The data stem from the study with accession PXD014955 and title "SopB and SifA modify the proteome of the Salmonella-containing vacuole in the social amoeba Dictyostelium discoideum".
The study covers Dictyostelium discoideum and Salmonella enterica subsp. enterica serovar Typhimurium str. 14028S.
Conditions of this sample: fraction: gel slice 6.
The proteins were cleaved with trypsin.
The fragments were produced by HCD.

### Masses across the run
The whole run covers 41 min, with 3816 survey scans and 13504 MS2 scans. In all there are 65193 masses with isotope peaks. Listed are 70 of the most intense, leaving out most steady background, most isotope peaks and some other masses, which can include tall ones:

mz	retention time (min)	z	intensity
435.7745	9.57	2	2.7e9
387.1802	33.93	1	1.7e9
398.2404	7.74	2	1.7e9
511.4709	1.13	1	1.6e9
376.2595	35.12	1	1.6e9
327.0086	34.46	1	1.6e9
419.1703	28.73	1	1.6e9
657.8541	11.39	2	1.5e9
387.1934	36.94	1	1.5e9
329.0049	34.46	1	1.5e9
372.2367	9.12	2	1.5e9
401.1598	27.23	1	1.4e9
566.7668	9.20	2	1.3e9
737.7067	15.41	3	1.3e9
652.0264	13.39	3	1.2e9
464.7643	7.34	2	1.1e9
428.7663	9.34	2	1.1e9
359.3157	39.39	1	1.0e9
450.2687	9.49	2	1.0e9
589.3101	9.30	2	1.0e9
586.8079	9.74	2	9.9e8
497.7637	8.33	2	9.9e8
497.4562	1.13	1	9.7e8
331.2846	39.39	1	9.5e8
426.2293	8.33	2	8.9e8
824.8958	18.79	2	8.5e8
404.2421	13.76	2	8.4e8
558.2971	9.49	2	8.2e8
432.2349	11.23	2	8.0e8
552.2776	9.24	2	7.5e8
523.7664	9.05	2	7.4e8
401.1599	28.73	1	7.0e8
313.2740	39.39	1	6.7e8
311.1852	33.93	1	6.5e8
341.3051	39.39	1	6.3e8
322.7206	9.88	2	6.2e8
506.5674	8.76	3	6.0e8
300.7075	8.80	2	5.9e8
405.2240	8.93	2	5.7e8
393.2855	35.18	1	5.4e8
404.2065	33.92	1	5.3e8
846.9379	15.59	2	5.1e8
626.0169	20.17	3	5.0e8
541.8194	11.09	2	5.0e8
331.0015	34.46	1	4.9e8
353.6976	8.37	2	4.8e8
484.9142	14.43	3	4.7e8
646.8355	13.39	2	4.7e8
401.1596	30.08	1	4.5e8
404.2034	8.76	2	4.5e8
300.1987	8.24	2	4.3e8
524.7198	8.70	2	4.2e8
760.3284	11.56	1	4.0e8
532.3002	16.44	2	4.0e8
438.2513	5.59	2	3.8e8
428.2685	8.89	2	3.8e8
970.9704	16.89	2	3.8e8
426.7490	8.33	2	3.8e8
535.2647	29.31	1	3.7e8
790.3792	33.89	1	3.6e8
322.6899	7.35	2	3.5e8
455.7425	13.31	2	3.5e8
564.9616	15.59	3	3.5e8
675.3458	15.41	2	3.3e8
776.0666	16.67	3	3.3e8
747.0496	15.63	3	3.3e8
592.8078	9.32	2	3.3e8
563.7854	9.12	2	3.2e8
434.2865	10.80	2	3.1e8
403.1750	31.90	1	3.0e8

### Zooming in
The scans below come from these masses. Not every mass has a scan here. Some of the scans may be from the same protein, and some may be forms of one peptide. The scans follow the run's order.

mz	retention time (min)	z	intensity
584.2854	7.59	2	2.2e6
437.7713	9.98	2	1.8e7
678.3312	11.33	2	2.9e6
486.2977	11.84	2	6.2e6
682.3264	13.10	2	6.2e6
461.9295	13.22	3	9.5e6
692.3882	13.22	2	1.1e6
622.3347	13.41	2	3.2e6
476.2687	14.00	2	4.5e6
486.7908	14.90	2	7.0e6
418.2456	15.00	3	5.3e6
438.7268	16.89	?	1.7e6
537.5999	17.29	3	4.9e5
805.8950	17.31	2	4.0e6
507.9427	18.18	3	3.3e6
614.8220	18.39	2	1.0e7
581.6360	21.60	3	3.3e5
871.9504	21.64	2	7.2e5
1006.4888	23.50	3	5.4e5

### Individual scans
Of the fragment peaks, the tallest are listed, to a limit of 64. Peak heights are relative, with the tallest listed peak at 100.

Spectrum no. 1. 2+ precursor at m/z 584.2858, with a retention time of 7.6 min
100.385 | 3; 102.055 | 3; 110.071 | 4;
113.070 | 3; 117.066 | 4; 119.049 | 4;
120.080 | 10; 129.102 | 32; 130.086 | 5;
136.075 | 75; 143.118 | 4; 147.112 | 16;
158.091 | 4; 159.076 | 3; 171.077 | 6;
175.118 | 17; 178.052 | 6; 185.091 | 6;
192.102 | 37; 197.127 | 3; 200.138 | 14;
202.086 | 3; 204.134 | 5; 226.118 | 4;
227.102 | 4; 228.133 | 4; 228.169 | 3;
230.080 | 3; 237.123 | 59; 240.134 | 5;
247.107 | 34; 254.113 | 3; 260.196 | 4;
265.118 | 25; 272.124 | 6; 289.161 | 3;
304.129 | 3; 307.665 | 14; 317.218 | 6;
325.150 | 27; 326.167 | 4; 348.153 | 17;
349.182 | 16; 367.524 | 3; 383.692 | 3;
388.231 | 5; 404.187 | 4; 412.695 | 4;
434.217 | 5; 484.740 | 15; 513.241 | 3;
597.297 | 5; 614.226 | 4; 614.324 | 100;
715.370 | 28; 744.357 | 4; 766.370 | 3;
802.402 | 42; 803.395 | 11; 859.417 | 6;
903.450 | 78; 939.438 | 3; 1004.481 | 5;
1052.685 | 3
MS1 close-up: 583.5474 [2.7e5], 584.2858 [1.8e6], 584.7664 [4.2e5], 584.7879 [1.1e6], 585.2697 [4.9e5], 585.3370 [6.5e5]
Peptide candidates:
#1 YTTSTPEVNR, 0.99
From: Putative uncharacterized protein DDB_G0284097 (DDB_G0284097, Q54Q48)
Peak annotations:
- y5+, 614.324
- y8+, 903.450
- immonium Y, 136.075
- a2+, 237.123
- y7+, 802.402
- b2-H2O+, 247.107
- y6+, 715.370
- b2+, 265.118
- y1+, 175.118
- b3-H2O+, 348.153
- y6-H2O++, 349.182
- y5++, 307.665
- y5-NH3+, 597.297
- y3+, 388.231
- internal PE, 227.102
- internal PEV, 326.167
- y1-NH3+, 158.091
- immonium E, 102.055
- y2+, 289.161

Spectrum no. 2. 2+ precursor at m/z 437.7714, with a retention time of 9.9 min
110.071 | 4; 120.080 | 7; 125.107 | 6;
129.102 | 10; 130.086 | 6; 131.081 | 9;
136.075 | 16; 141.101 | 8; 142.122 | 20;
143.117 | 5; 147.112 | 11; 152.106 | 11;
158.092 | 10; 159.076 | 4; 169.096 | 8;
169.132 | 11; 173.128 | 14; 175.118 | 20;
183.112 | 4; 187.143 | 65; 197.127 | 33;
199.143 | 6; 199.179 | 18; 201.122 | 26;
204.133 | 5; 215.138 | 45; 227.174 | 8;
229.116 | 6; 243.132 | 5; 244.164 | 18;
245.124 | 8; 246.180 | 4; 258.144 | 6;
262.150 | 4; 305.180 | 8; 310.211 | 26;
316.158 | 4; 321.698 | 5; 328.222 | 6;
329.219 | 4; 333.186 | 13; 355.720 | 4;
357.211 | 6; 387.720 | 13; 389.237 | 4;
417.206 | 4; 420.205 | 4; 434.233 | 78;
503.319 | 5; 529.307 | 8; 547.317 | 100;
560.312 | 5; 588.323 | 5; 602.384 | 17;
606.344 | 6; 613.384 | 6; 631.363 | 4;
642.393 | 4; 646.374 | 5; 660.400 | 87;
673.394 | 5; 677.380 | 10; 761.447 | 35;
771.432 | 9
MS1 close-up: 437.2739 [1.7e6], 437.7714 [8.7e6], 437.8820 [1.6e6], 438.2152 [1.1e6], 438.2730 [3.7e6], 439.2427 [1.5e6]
Peptide candidates:
#1 LTILTASR, 0.99
From: Probable lanosterol 14-alpha demethylase (cyp51, Q1ZXH9)
Peak annotations:
- y5+, 547.317
- y6+, 660.400
- y4+, 434.233
- a2+, 187.143
- b2+, 215.138
- y7+, 761.447
- b2-H2O+, 197.127
- b3-H2O+, 310.211
- y1+, 175.118
- internal IL-CO, 199.179
- y3+, 333.186
- y1-NH3+, 158.092
- internal AS-CO, 131.081
- internal IL, 227.174
- y2-NH3+, 245.124
- y5-H2O+, 529.307
- b6+, 613.384
- b3+, 328.222
- y6-H2O++, 321.698
- y3-NH3+, 316.158
- y2+, 262.150
- y4-NH3+, 417.206
- y6-H2O+, 642.393
- internal AS, 159.076

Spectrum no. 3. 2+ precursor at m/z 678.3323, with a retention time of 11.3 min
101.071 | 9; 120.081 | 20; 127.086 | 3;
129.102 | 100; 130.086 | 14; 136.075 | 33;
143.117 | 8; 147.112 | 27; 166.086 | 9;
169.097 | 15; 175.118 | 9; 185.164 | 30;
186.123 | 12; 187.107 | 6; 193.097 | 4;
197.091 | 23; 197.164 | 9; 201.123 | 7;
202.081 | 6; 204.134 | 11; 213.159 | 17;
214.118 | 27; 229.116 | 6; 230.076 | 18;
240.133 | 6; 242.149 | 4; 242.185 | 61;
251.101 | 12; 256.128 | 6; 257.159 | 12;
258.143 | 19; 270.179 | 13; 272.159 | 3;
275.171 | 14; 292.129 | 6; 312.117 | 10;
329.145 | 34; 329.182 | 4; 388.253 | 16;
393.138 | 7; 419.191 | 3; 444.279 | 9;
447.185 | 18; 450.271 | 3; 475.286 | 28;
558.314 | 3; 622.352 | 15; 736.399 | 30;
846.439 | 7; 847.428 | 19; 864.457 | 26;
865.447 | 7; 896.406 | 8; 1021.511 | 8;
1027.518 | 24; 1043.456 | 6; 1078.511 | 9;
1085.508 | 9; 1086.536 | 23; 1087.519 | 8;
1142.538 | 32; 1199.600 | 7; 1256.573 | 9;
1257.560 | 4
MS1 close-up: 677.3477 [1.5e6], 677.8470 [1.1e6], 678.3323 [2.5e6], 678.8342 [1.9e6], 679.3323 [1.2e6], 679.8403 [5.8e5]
Peptide candidates:
#1 VNDYQNFSLQK, 0.99
From: Uncharacterized protein (DDB_G0290395, Q54G54)
Peak annotations:
- y1-H2O+, 129.102
- b3+, 329.145
- immonium Y, 136.075
- y9+, 1142.538
- y6+, 736.399
- y4+, 475.286
- b2+, 214.118
- y1+, 147.112
- y7+, 864.457
- y8+, 1027.518
- b2-NH3+, 197.091
- immonium F, 120.081
- y2-NH3+, 258.143
- y7-NH3+, 847.428
- internal ND, 230.076
- y3+, 388.253
- y5+, 622.352
- y2+, 275.171
- y1-NH3+, 130.086
- y2-H2O+, 257.159
- a2+, 186.123
- b3-NH3+, 312.117
- immonium Q, 101.071
- y10+, 1256.573
- internal SL, 201.123
- y7-H2O+, 846.439
- internal NDY, 393.138
- internal YQ, 292.129
- internal ND-CO, 202.081
- internal SLQ, 329.182
- internal LQ, 242.149

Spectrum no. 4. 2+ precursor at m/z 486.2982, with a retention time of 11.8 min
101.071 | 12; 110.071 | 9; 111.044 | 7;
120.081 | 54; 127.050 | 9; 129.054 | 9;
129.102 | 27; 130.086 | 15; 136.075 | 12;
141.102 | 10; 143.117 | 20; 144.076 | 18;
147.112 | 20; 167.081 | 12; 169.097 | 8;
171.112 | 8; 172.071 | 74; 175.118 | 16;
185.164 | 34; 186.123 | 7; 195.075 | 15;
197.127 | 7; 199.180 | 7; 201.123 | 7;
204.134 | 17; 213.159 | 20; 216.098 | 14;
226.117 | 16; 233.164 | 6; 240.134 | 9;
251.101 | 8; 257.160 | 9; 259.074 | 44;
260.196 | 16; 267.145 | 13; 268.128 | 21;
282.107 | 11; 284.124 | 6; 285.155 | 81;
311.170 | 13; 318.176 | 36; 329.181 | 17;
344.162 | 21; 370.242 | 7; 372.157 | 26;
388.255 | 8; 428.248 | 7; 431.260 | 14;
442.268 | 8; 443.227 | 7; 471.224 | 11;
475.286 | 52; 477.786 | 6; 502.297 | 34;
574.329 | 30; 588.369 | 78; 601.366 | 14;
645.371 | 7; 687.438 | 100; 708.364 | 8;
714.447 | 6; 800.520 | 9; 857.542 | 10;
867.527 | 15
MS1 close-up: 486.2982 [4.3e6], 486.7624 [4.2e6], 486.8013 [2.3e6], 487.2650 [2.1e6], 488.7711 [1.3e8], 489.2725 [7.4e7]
Peptide candidates:
#1 NGLVLSQLK, 0.99
From: Probable lanosterol 14-alpha demethylase (cyp51, Q1ZXH9)
Peak annotations:
- y6+, 687.438
- b3+, 285.155
- y5+, 588.369
- b2+, 172.071
- y4+, 475.286
- internal LV-CO, 185.164
- y1-H2O+, 129.102
- b3-NH3+, 268.128
- y1+, 147.112
- internal GL-CO, 143.117
- internal LV, 213.159
- a2+, 144.076
- internal LSQ, 329.181
- y2+, 260.196
- y1-NH3+, 130.086
- internal SQ, 216.098
- b3-H2O+, 267.145
- internal LSQ-H2O, 311.170
- immonium Q, 101.071
- y8+, 857.542
- y7+, 800.520
- a3+, 257.160
- y3+, 388.255
- internal GL, 171.112
- y3-H2O+, 370.242
- internal LS, 201.123
- internal VLSQ, 428.248
- precursor-NH3++, 477.786

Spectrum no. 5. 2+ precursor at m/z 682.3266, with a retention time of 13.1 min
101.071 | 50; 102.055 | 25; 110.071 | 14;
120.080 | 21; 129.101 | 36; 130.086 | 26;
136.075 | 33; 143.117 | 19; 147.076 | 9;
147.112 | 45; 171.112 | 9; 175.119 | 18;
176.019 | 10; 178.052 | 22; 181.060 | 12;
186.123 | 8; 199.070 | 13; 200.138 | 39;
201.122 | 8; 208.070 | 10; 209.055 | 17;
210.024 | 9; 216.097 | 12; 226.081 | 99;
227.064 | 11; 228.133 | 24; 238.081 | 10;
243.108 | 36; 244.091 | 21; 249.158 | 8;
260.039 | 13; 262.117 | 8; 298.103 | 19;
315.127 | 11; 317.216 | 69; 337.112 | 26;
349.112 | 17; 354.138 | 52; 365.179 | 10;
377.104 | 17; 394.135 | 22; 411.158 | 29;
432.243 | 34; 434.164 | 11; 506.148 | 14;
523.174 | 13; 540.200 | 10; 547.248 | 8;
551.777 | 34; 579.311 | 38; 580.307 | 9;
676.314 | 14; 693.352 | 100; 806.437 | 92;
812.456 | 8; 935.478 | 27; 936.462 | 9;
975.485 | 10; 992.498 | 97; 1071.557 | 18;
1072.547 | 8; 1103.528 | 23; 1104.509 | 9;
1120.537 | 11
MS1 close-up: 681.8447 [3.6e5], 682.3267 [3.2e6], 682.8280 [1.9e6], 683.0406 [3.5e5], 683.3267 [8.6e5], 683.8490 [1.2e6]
Peptide candidates:
#1 ENQGEINFDGLK, 0.99
From: Probable lanosterol 14-alpha demethylase (cyp51, Q1ZXH9)
Peak annotations:
- y6+, 693.352
- b2-H2O+, 226.081
- y9+, 992.498
- y7+, 806.437
- y3+, 317.216
- b3-H2O+, 354.138
- immonium Q, 101.071
- y1+, 147.112
- internal IN-CO, 200.138
- y5+, 579.311
- y1-H2O+, 129.101
- internal NQ, 243.108
- y10-H2O++, 551.777
- y4+, 432.243
- b4-H2O+, 411.158
- y8+, 935.478
- y1-NH3+, 130.086
- a1+, 102.055
- internal IN, 228.133
- y10-NH3+, 1103.528
- b2+, 244.091
- immonium F, 120.080
- internal GL-CO, 143.117
- a2+, 216.097
- internal NFDG, 434.164
- b2-NH3+, 227.064
- internal QGE, 315.127
- b5-H2O+, 540.200
- internal GL, 171.112
- internal NF, 262.117

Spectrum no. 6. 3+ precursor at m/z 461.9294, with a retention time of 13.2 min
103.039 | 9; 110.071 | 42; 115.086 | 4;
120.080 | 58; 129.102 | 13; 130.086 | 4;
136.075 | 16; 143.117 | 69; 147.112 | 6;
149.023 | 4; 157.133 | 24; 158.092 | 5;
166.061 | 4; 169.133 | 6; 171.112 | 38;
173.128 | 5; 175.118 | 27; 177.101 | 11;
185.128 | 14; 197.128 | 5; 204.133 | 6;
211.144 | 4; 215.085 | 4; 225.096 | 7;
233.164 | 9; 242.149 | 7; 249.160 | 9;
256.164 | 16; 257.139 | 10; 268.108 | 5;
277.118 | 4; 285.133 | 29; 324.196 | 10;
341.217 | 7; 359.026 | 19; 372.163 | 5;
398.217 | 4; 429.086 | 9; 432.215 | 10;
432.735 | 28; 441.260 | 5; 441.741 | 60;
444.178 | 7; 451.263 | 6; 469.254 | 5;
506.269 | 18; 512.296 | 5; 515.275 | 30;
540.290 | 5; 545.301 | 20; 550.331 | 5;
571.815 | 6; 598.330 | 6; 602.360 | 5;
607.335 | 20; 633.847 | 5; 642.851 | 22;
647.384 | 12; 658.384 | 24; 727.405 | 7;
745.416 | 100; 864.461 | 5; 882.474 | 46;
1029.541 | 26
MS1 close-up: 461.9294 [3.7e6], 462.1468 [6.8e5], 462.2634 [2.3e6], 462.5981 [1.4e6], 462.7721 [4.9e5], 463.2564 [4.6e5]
Peptide candidates:
#1 VAAIFHSIIQER, 0.99
From: Probable lanosterol 14-alpha demethylase (cyp51, Q1ZXH9)
Peak annotations:
- y6+, 745.416
- a2+, 143.117
- y7++, 441.741
- immonium F, 120.080
- y7+, 882.474
- immonium H, 110.071
- b2+, 171.112
- y8++, 515.275
- internal FH, 285.133
- y7-H2O++, 432.735
- y1+, 175.118
- y8+, 1029.541
- y5+, 658.384
- internal AI-CO, 157.133
- y11++, 642.851
- y10++, 607.335
- y4+, 545.301
- y8-H2O++, 506.269
- internal AAI, 256.164
- internal AI, 185.128
- internal FH-CO, 257.139
- y3+, 432.215
- internal HS, 225.096
- b3+, 242.149
- y6-H2O+, 727.405
- y9++, 571.815
- internal HSII, 451.263
- y10-H2O++, 598.330
- internal FHS, 372.163
- y7-H2O+, 864.461
- y1-NH3+, 158.092
- y11-H2O++, 633.847
- internal AIFH, 469.254
- internal IFH, 398.217

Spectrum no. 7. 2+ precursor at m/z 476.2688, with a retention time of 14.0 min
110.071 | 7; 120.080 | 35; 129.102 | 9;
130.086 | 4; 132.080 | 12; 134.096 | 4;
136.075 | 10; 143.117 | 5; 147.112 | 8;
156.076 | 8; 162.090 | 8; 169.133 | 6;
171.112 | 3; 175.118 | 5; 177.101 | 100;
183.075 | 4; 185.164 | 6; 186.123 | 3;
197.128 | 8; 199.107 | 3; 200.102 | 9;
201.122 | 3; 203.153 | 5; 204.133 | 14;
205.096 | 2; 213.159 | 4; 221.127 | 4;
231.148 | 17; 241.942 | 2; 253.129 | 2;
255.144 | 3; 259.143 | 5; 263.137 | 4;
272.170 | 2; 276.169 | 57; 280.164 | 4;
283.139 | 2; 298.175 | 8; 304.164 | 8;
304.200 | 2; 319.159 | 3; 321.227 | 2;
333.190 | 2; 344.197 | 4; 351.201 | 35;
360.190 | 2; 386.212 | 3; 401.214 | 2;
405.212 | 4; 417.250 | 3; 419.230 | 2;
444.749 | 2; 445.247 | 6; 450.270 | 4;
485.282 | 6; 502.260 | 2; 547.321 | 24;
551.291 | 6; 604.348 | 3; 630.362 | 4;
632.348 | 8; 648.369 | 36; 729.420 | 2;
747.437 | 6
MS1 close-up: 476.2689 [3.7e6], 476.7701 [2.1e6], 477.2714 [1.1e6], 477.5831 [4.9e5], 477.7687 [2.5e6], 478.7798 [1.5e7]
Peptide candidates:
#1 (cam)-FVTPVFGK, 0.85
#2 something else, 0.15
From: Probable lanosterol 14-alpha demethylase (cyp51, Q1ZXH9)
Peak annotations:
- a1+, 177.101
- a2+, 276.169
- y6+, 648.369
- immonium F, 120.080
- y3+, 351.201
- y5+, 547.321
- y2+, 204.133
- y1-H2O+, 129.102
- y1+, 147.112
- internal VTP, 298.175
- b2+, 304.164
- internal PV, 197.128
- y7+, 747.437
- internal PV-CO, 169.133
- y6-H2O+, 630.362
- y1-NH3+, 130.086
- b3+, 405.212
- y4+, 450.270
- internal PVF, 344.197
- internal VTP-H2O, 280.164
- internal TP-CO, 171.112
- internal VT, 201.122
- y2-H2O+, 186.123
- internal TP, 199.107
- y7-H2O+, 729.420
- internal PVFG, 401.214
- y3-H2O+, 333.190
- b4+, 502.260
- b1+, 205.096

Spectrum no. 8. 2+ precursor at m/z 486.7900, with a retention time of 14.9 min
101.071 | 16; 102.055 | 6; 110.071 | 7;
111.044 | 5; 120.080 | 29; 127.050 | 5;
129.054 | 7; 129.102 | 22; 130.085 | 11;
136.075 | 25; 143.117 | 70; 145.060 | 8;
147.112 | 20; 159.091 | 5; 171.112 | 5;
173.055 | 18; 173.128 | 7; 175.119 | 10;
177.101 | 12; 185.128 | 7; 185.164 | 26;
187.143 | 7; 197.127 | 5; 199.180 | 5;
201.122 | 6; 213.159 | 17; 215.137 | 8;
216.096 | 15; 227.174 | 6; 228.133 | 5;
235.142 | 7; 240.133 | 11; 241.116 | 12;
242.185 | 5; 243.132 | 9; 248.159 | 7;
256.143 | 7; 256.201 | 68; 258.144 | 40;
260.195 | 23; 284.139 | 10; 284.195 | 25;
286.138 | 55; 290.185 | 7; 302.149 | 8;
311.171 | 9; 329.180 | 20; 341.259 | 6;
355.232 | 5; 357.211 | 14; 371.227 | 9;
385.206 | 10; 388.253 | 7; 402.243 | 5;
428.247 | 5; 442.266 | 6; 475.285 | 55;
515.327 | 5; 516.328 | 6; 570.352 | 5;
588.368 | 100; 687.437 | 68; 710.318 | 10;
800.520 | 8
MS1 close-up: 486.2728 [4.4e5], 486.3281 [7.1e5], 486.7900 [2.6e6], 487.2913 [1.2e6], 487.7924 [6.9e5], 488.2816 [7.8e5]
Against scan 4, the neutral mass is about 0.98 Da heavier. Recurring here: scan 4's y1+, y2+, y3+, y4+, y5+, y6+ and y7+. Moved by the same mass: that scan's b2+ to 173.055, b3+ to 286.138.
Peptide candidates:
#1 N(deam)GLVLSQLK, 0.98
From: Probable lanosterol 14-alpha demethylase (cyp51, Q1ZXH9)
Peak annotations:
- y5+, 588.368
- internal GL-CO, 143.117
- y6+, 687.437
- b3+, 286.138
- y4+, 475.285
- a3+, 258.144
- internal LV-CO, 185.164
- y2+, 260.195
- y1-H2O+, 129.102
- y1+, 147.112
- internal LSQ, 329.180
- b2+, 173.055
- internal LV, 213.159
- immonium Q, 101.071
- internal SQ, 216.096
- a4+, 357.211
- y1-NH3+, 130.085
- b4+, 385.206
- y3-NH3+, 371.227
- internal LSQ-H2O, 311.171
- a2+, 145.060
- y7+, 800.520
- internal LS-CO, 173.128
- y3+, 388.253
- internal LSQL, 442.266
- internal LS, 201.122
- internal VLSQ, 428.247
- y2-H2O+, 242.185
- internal GL, 171.112
- y5-H2O+, 570.352

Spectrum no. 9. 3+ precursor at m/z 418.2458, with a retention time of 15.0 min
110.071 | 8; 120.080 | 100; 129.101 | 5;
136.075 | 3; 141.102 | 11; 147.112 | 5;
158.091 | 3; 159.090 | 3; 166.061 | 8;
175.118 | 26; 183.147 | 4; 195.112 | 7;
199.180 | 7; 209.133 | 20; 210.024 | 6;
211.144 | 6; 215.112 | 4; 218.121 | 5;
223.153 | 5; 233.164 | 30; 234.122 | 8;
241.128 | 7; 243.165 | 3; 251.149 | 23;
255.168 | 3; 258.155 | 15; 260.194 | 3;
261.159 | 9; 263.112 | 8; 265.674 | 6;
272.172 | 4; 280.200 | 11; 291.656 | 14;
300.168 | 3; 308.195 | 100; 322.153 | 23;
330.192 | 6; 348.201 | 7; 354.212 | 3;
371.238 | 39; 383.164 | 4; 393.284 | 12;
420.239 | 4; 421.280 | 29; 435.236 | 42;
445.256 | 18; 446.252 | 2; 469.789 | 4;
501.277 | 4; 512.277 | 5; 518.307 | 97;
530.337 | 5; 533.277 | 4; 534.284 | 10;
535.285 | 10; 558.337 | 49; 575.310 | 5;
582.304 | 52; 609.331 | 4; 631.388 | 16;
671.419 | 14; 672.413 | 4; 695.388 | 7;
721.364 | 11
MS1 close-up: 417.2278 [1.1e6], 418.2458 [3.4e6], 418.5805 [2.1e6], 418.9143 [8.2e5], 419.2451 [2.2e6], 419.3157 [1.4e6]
Peptide candidates:
#1 LHPPLIFLM(ox)R, 0.99
From: Probable lanosterol 14-alpha demethylase (cyp51, Q1ZXH9)
Peak annotations:
- immonium F, 120.080
- internal PPL, 308.195
- y4-CH4SO+, 518.307
- y4+, 582.304
- b5+, 558.337
- y3+, 435.236
- y3-CH4SO+, 371.238
- internal IF-CO, 233.164
- internal PPLI, 421.280
- y1+, 175.118
- y2+, 322.153
- b2+, 251.149
- b4+, 445.256
- y5-CH4SO+, 631.388
- y2-CH4SO+, 258.155
- b6+, 671.419
- y4++, 291.656
- internal IF, 261.159
- immonium H, 110.071
- y5+, 695.388
- internal PP, 195.112
- b3+, 348.201
- b3-H2O+, 330.192
- internal PL, 211.144
- y3++, 218.121
- a2+, 223.153
- internal PL-CO, 183.147
- y1-NH3+, 158.091

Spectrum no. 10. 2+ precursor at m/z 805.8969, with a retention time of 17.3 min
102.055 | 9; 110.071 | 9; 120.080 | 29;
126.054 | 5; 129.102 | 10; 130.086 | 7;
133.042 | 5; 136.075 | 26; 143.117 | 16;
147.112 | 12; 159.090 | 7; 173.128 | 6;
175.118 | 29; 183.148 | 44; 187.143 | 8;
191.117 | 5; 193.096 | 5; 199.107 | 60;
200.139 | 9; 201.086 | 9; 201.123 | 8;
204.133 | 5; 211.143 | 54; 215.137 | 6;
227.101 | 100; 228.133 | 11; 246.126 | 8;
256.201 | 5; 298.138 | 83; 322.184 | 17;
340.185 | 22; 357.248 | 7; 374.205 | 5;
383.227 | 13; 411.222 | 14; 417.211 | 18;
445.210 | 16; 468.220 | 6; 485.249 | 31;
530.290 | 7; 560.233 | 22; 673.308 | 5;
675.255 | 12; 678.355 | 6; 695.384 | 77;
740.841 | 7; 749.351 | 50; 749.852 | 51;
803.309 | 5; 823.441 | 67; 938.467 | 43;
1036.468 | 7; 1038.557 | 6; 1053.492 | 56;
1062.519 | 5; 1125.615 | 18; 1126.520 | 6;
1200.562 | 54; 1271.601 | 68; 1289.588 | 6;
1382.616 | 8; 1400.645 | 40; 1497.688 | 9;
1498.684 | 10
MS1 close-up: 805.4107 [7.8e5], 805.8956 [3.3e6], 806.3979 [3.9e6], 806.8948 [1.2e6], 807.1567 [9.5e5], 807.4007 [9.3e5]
Peptide candidates:
#1 IPEAFDDQPIYFR, 0.99
From: Uncharacterized protein (DDB_G0290395, Q54G54)
Peak annotations:
- internal PE, 227.101
- internal PEA, 298.138
- y5+, 695.384
- y10+, 1271.601
- y6+, 823.441
- internal PE-CO, 199.107
- y8+, 1053.492
- b2+, 211.143
- y9+, 1200.562
- y12++ isotope, 749.852
- y12++, 749.351
- a2+, 183.148
- y7+, 938.467
- y11+, 1400.645
- y3+, 485.249
- immonium F, 120.080
- y1+, 175.118
- immonium Y, 136.075
- internal PEAFD, 560.233
- b3+, 340.185
- y2+, 322.184
- b4+, 411.222
- a4+, 383.227
- internal PEAFDD, 675.255
- y12+ isotope, 1498.684
- internal EA, 201.086
- immonium E, 102.055
- y12+, 1497.688
- y11-H2O+, 1382.616
- y12-NH3++, 740.841
- y8-NH3+, 1036.468
- b11+, 1289.588
- y5-NH3+, 678.355
- y3-NH3+, 468.220
- internal PIY, 374.205
- b6+, 673.308

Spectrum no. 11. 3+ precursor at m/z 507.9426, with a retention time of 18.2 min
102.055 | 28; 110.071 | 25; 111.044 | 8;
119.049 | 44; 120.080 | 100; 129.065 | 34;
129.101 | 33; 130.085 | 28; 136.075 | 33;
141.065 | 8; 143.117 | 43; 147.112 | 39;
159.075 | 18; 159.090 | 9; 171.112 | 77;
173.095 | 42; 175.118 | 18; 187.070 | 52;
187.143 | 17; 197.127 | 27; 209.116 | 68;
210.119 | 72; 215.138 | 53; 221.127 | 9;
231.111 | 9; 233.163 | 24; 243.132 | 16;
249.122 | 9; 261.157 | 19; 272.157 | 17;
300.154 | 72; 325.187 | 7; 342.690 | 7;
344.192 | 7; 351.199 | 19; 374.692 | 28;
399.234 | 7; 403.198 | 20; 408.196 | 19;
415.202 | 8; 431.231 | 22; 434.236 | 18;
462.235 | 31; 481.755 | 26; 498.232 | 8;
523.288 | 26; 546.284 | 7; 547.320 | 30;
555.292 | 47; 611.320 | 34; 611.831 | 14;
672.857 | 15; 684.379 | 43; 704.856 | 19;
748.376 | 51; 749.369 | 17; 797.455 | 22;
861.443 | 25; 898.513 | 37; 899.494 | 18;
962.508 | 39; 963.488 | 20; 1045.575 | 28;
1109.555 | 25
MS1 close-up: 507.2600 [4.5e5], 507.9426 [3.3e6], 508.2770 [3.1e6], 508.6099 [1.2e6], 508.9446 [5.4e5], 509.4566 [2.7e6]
Peptide candidates:
#1 LGEIFTLHLM(ox)GFK, 0.99
From: Probable lanosterol 14-alpha demethylase (cyp51, Q1ZXH9)
Peak annotations:
- immonium F, 120.080
- b2+, 171.112
- b3+, 300.154
- y6+, 748.376
- y9++, 555.292
- a2+, 143.117
- y6-CH4SO+, 684.379
- y1+, 147.112
- y8+, 962.508
- y8-CH4SO+, 898.513
- y5+, 611.320
- y1-H2O+, 129.101
- y5-CH4SO+, 547.320
- y9-CH4SO+, 1045.575
- y1-NH3+, 130.085
- y6++, 374.692
- immonium E, 102.055
- y8++, 481.755
- y9-CH4SO++, 523.288
- immonium H, 110.071
- y7++, 431.231
- y12++, 704.856
- y3+, 351.199
- y4-CH4SO+, 434.236
- a3+, 272.157
- y10++, 611.831
- y4+, 498.232
- y7-CH4SO++, 399.234
- y9-H2O++, 546.284
- y6-CH4SO++, 342.690

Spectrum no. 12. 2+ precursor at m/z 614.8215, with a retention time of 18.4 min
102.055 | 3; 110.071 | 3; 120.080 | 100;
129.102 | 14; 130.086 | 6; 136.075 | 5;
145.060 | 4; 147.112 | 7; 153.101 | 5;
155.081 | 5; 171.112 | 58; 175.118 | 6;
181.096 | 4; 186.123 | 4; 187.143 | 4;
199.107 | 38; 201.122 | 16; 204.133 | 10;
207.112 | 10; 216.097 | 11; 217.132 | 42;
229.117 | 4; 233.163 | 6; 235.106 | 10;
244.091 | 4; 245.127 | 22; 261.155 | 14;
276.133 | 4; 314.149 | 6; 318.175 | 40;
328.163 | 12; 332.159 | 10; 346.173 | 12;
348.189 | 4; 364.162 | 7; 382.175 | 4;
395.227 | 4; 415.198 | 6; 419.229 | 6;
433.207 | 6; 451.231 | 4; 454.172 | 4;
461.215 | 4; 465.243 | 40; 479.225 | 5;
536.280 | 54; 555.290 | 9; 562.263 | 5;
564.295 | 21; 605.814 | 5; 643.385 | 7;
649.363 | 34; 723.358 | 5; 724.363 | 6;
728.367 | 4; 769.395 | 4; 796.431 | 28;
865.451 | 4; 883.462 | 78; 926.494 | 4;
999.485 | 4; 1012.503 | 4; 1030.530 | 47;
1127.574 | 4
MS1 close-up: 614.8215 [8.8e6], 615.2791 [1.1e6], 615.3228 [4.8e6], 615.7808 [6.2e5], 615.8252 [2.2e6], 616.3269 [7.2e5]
Peptide candidates:
#1 TPFSFIAFGGGK, 0.99
From: Probable lanosterol 14-alpha demethylase (cyp51, Q1ZXH9)
Peak annotations:
- immonium F, 120.080
- y9+, 883.462
- a2+, 171.112
- y6+, 536.280
- y10+, 1030.530
- internal PF-CO, 217.132
- y4+, 318.175
- y5+, 465.243
- b2+, 199.107
- y7+, 649.363
- y8+, 796.431
- internal PF, 245.127
- y11++, 564.295
- y1-H2O+, 129.102
- y3+, 261.155
- b3+, 346.173
- b3-H2O+, 328.163
- internal FS, 235.106
- y2+, 204.133
- internal PFS, 332.159
- internal FS-CO, 207.112
- y11-H2O++, 555.290
- y1+, 147.112
- internal FSF-H2O, 364.162
- b4-H2O+, 415.198
- y1-NH3+, 130.086
- b4+, 433.207
- internal PFS-H2O, 314.149
- internal SFIA, 419.229
- b5-H2O+, 562.263
- precursor-H2O++, 605.814
- internal PFSF, 479.225
- internal SFI, 348.189
- internal AFG, 276.133
- internal FSF, 382.175
- y2-H2O+, 186.123
- b2-H2O+, 181.096
- y11+, 1127.574
- y9-H2O+, 865.451

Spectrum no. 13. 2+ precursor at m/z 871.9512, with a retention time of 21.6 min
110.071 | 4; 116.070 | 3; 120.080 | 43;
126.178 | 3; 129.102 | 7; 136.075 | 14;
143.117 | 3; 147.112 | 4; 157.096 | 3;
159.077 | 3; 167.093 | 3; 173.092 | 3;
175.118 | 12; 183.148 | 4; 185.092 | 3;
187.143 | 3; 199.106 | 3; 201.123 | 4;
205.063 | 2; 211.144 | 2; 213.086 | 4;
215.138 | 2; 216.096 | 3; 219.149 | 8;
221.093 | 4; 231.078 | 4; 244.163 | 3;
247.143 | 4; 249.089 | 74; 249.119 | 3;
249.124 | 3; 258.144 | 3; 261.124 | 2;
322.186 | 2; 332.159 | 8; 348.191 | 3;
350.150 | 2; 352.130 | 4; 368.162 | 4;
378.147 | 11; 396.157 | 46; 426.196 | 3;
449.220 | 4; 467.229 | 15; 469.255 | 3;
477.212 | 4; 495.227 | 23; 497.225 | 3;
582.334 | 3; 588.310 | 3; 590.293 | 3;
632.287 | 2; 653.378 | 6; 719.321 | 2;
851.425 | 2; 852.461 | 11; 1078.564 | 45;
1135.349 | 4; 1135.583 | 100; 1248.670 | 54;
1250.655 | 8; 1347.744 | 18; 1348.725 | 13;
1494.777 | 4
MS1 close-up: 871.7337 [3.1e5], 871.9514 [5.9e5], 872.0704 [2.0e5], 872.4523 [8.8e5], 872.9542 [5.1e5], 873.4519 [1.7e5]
Peptide candidates:
#1 M(ox)TFVLGPEAQALFFR, 0.99
From: Probable lanosterol 14-alpha demethylase (cyp51, Q1ZXH9)
Peak annotations:
- y10+, 1135.583
- b2+, 249.089
- y11+, 1248.670
- b3+, 396.157
- y9+, 1078.564
- immonium F, 120.080
- b4+, 495.227
- y12+, 1347.744
- a4+, 467.229
- y1+, 175.118
- b3-H2O+, 378.147
- y7+, 852.461
- internal FV-CO, 219.149
- b3-CH4SO+, 332.159
- y5+, 653.378
- internal FV, 247.143
- b4-H2O+, 477.212
- a2+, 221.093
- a3+, 368.162
- b2-H2O+, 231.078
- y3+, 469.255
- internal TFV, 348.191
- internal PEAQ, 426.196
- b2-CH4SO+, 185.092
- y4+, 582.334
- b5-H2O+, 590.293
- internal TF, 249.124
- y2+, 322.186

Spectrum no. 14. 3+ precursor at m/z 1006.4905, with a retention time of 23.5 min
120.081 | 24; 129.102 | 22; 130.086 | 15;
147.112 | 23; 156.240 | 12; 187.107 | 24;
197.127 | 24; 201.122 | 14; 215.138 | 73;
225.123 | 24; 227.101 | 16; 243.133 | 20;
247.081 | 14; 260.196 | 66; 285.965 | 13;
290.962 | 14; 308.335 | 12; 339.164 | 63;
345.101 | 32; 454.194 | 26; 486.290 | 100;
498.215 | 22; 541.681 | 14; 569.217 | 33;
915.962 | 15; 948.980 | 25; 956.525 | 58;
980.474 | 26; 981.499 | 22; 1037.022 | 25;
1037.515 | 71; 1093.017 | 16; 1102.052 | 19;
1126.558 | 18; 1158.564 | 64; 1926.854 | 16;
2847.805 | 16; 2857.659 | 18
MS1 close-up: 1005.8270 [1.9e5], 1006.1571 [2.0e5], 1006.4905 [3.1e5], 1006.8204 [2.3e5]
Peptide candidates:
#1 ELNDDLNELEDEIM(ox)DVRPPLYPEIK as its M+2 isotope, 0.90
From: Uncharacterized protein (DDB_G0290395, Q54G54)
Peak annotations:
- y4+, 486.290
- a2+, 215.138
- y17++ isotope, 1037.515
- y2+, 260.196
- y19++, 1158.564
- b3-H2O+, 339.164
- b5-H2O+, 569.217
- internal NDD, 345.101
- y16++, 980.474
- b4-H2O+, 454.194
- y17++, 1037.022
- b2-H2O+, 225.123
- y1+, 147.112
- y1-H2O+, 129.102
- b2+, 243.133
- internal PE, 227.101
- y1-NH3+, 130.086
- y15++, 915.962

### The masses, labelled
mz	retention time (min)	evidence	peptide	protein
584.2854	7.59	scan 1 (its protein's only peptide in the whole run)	YTTSTPEVNR	DDB_G0284097 (rests on one peptide)
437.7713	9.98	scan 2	LTILTASR	cyp51
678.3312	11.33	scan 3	VNDYQNFSLQK	Uncharacterized protein (Q54G54)
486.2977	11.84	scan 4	NGLVLSQLK	cyp51
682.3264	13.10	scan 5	ENQGEINFDGLK	cyp51
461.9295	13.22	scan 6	VAAIFHSIIQER	cyp51
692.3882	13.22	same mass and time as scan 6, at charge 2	VAAIFHSIIQER	cyp51
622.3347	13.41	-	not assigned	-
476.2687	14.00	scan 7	(cam)-FVTPVFGK	cyp51
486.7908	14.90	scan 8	N(deam)GLVLSQLK	cyp51
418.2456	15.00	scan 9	LHPPLIFLM(ox)R	cyp51
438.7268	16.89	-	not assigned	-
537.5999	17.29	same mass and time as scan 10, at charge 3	IPEAFDDQPIYFR	Uncharacterized protein (Q54G54)
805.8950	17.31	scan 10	IPEAFDDQPIYFR	Uncharacterized protein (Q54G54)
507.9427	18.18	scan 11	LGEIFTLHLM(ox)GFK	cyp51
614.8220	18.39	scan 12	TPFSFIAFGGGK	cyp51
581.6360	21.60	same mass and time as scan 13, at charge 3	M(ox)TFVLGPEAQALFFR	cyp51
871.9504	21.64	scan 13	M(ox)TFVLGPEAQALFFR	cyp51
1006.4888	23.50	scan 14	ELNDDLNELEDEIM(ox)DVRPPLYPEIK as its M+2 isotope	Uncharacterized protein (Q54G54)

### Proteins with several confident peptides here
- Scans 2, 4, 5, 6, 7, 8, 9, 11, 12 and 13: 9 peptides of Probable lanosterol 14-alpha demethylase (cyp51, Q1ZXH9). These scans cover residues 56-83, 97-104, 124-132, 165-172, 225-236, 314-325, 340-349 and 399-410 of its 466 residues.
- Scans 3, 10 and 14: 3 peptides of Uncharacterized protein (DDB_G0290395, Q54G54). These scans cover residues 109-133, 212-222 and 261-273 of its 380 residues.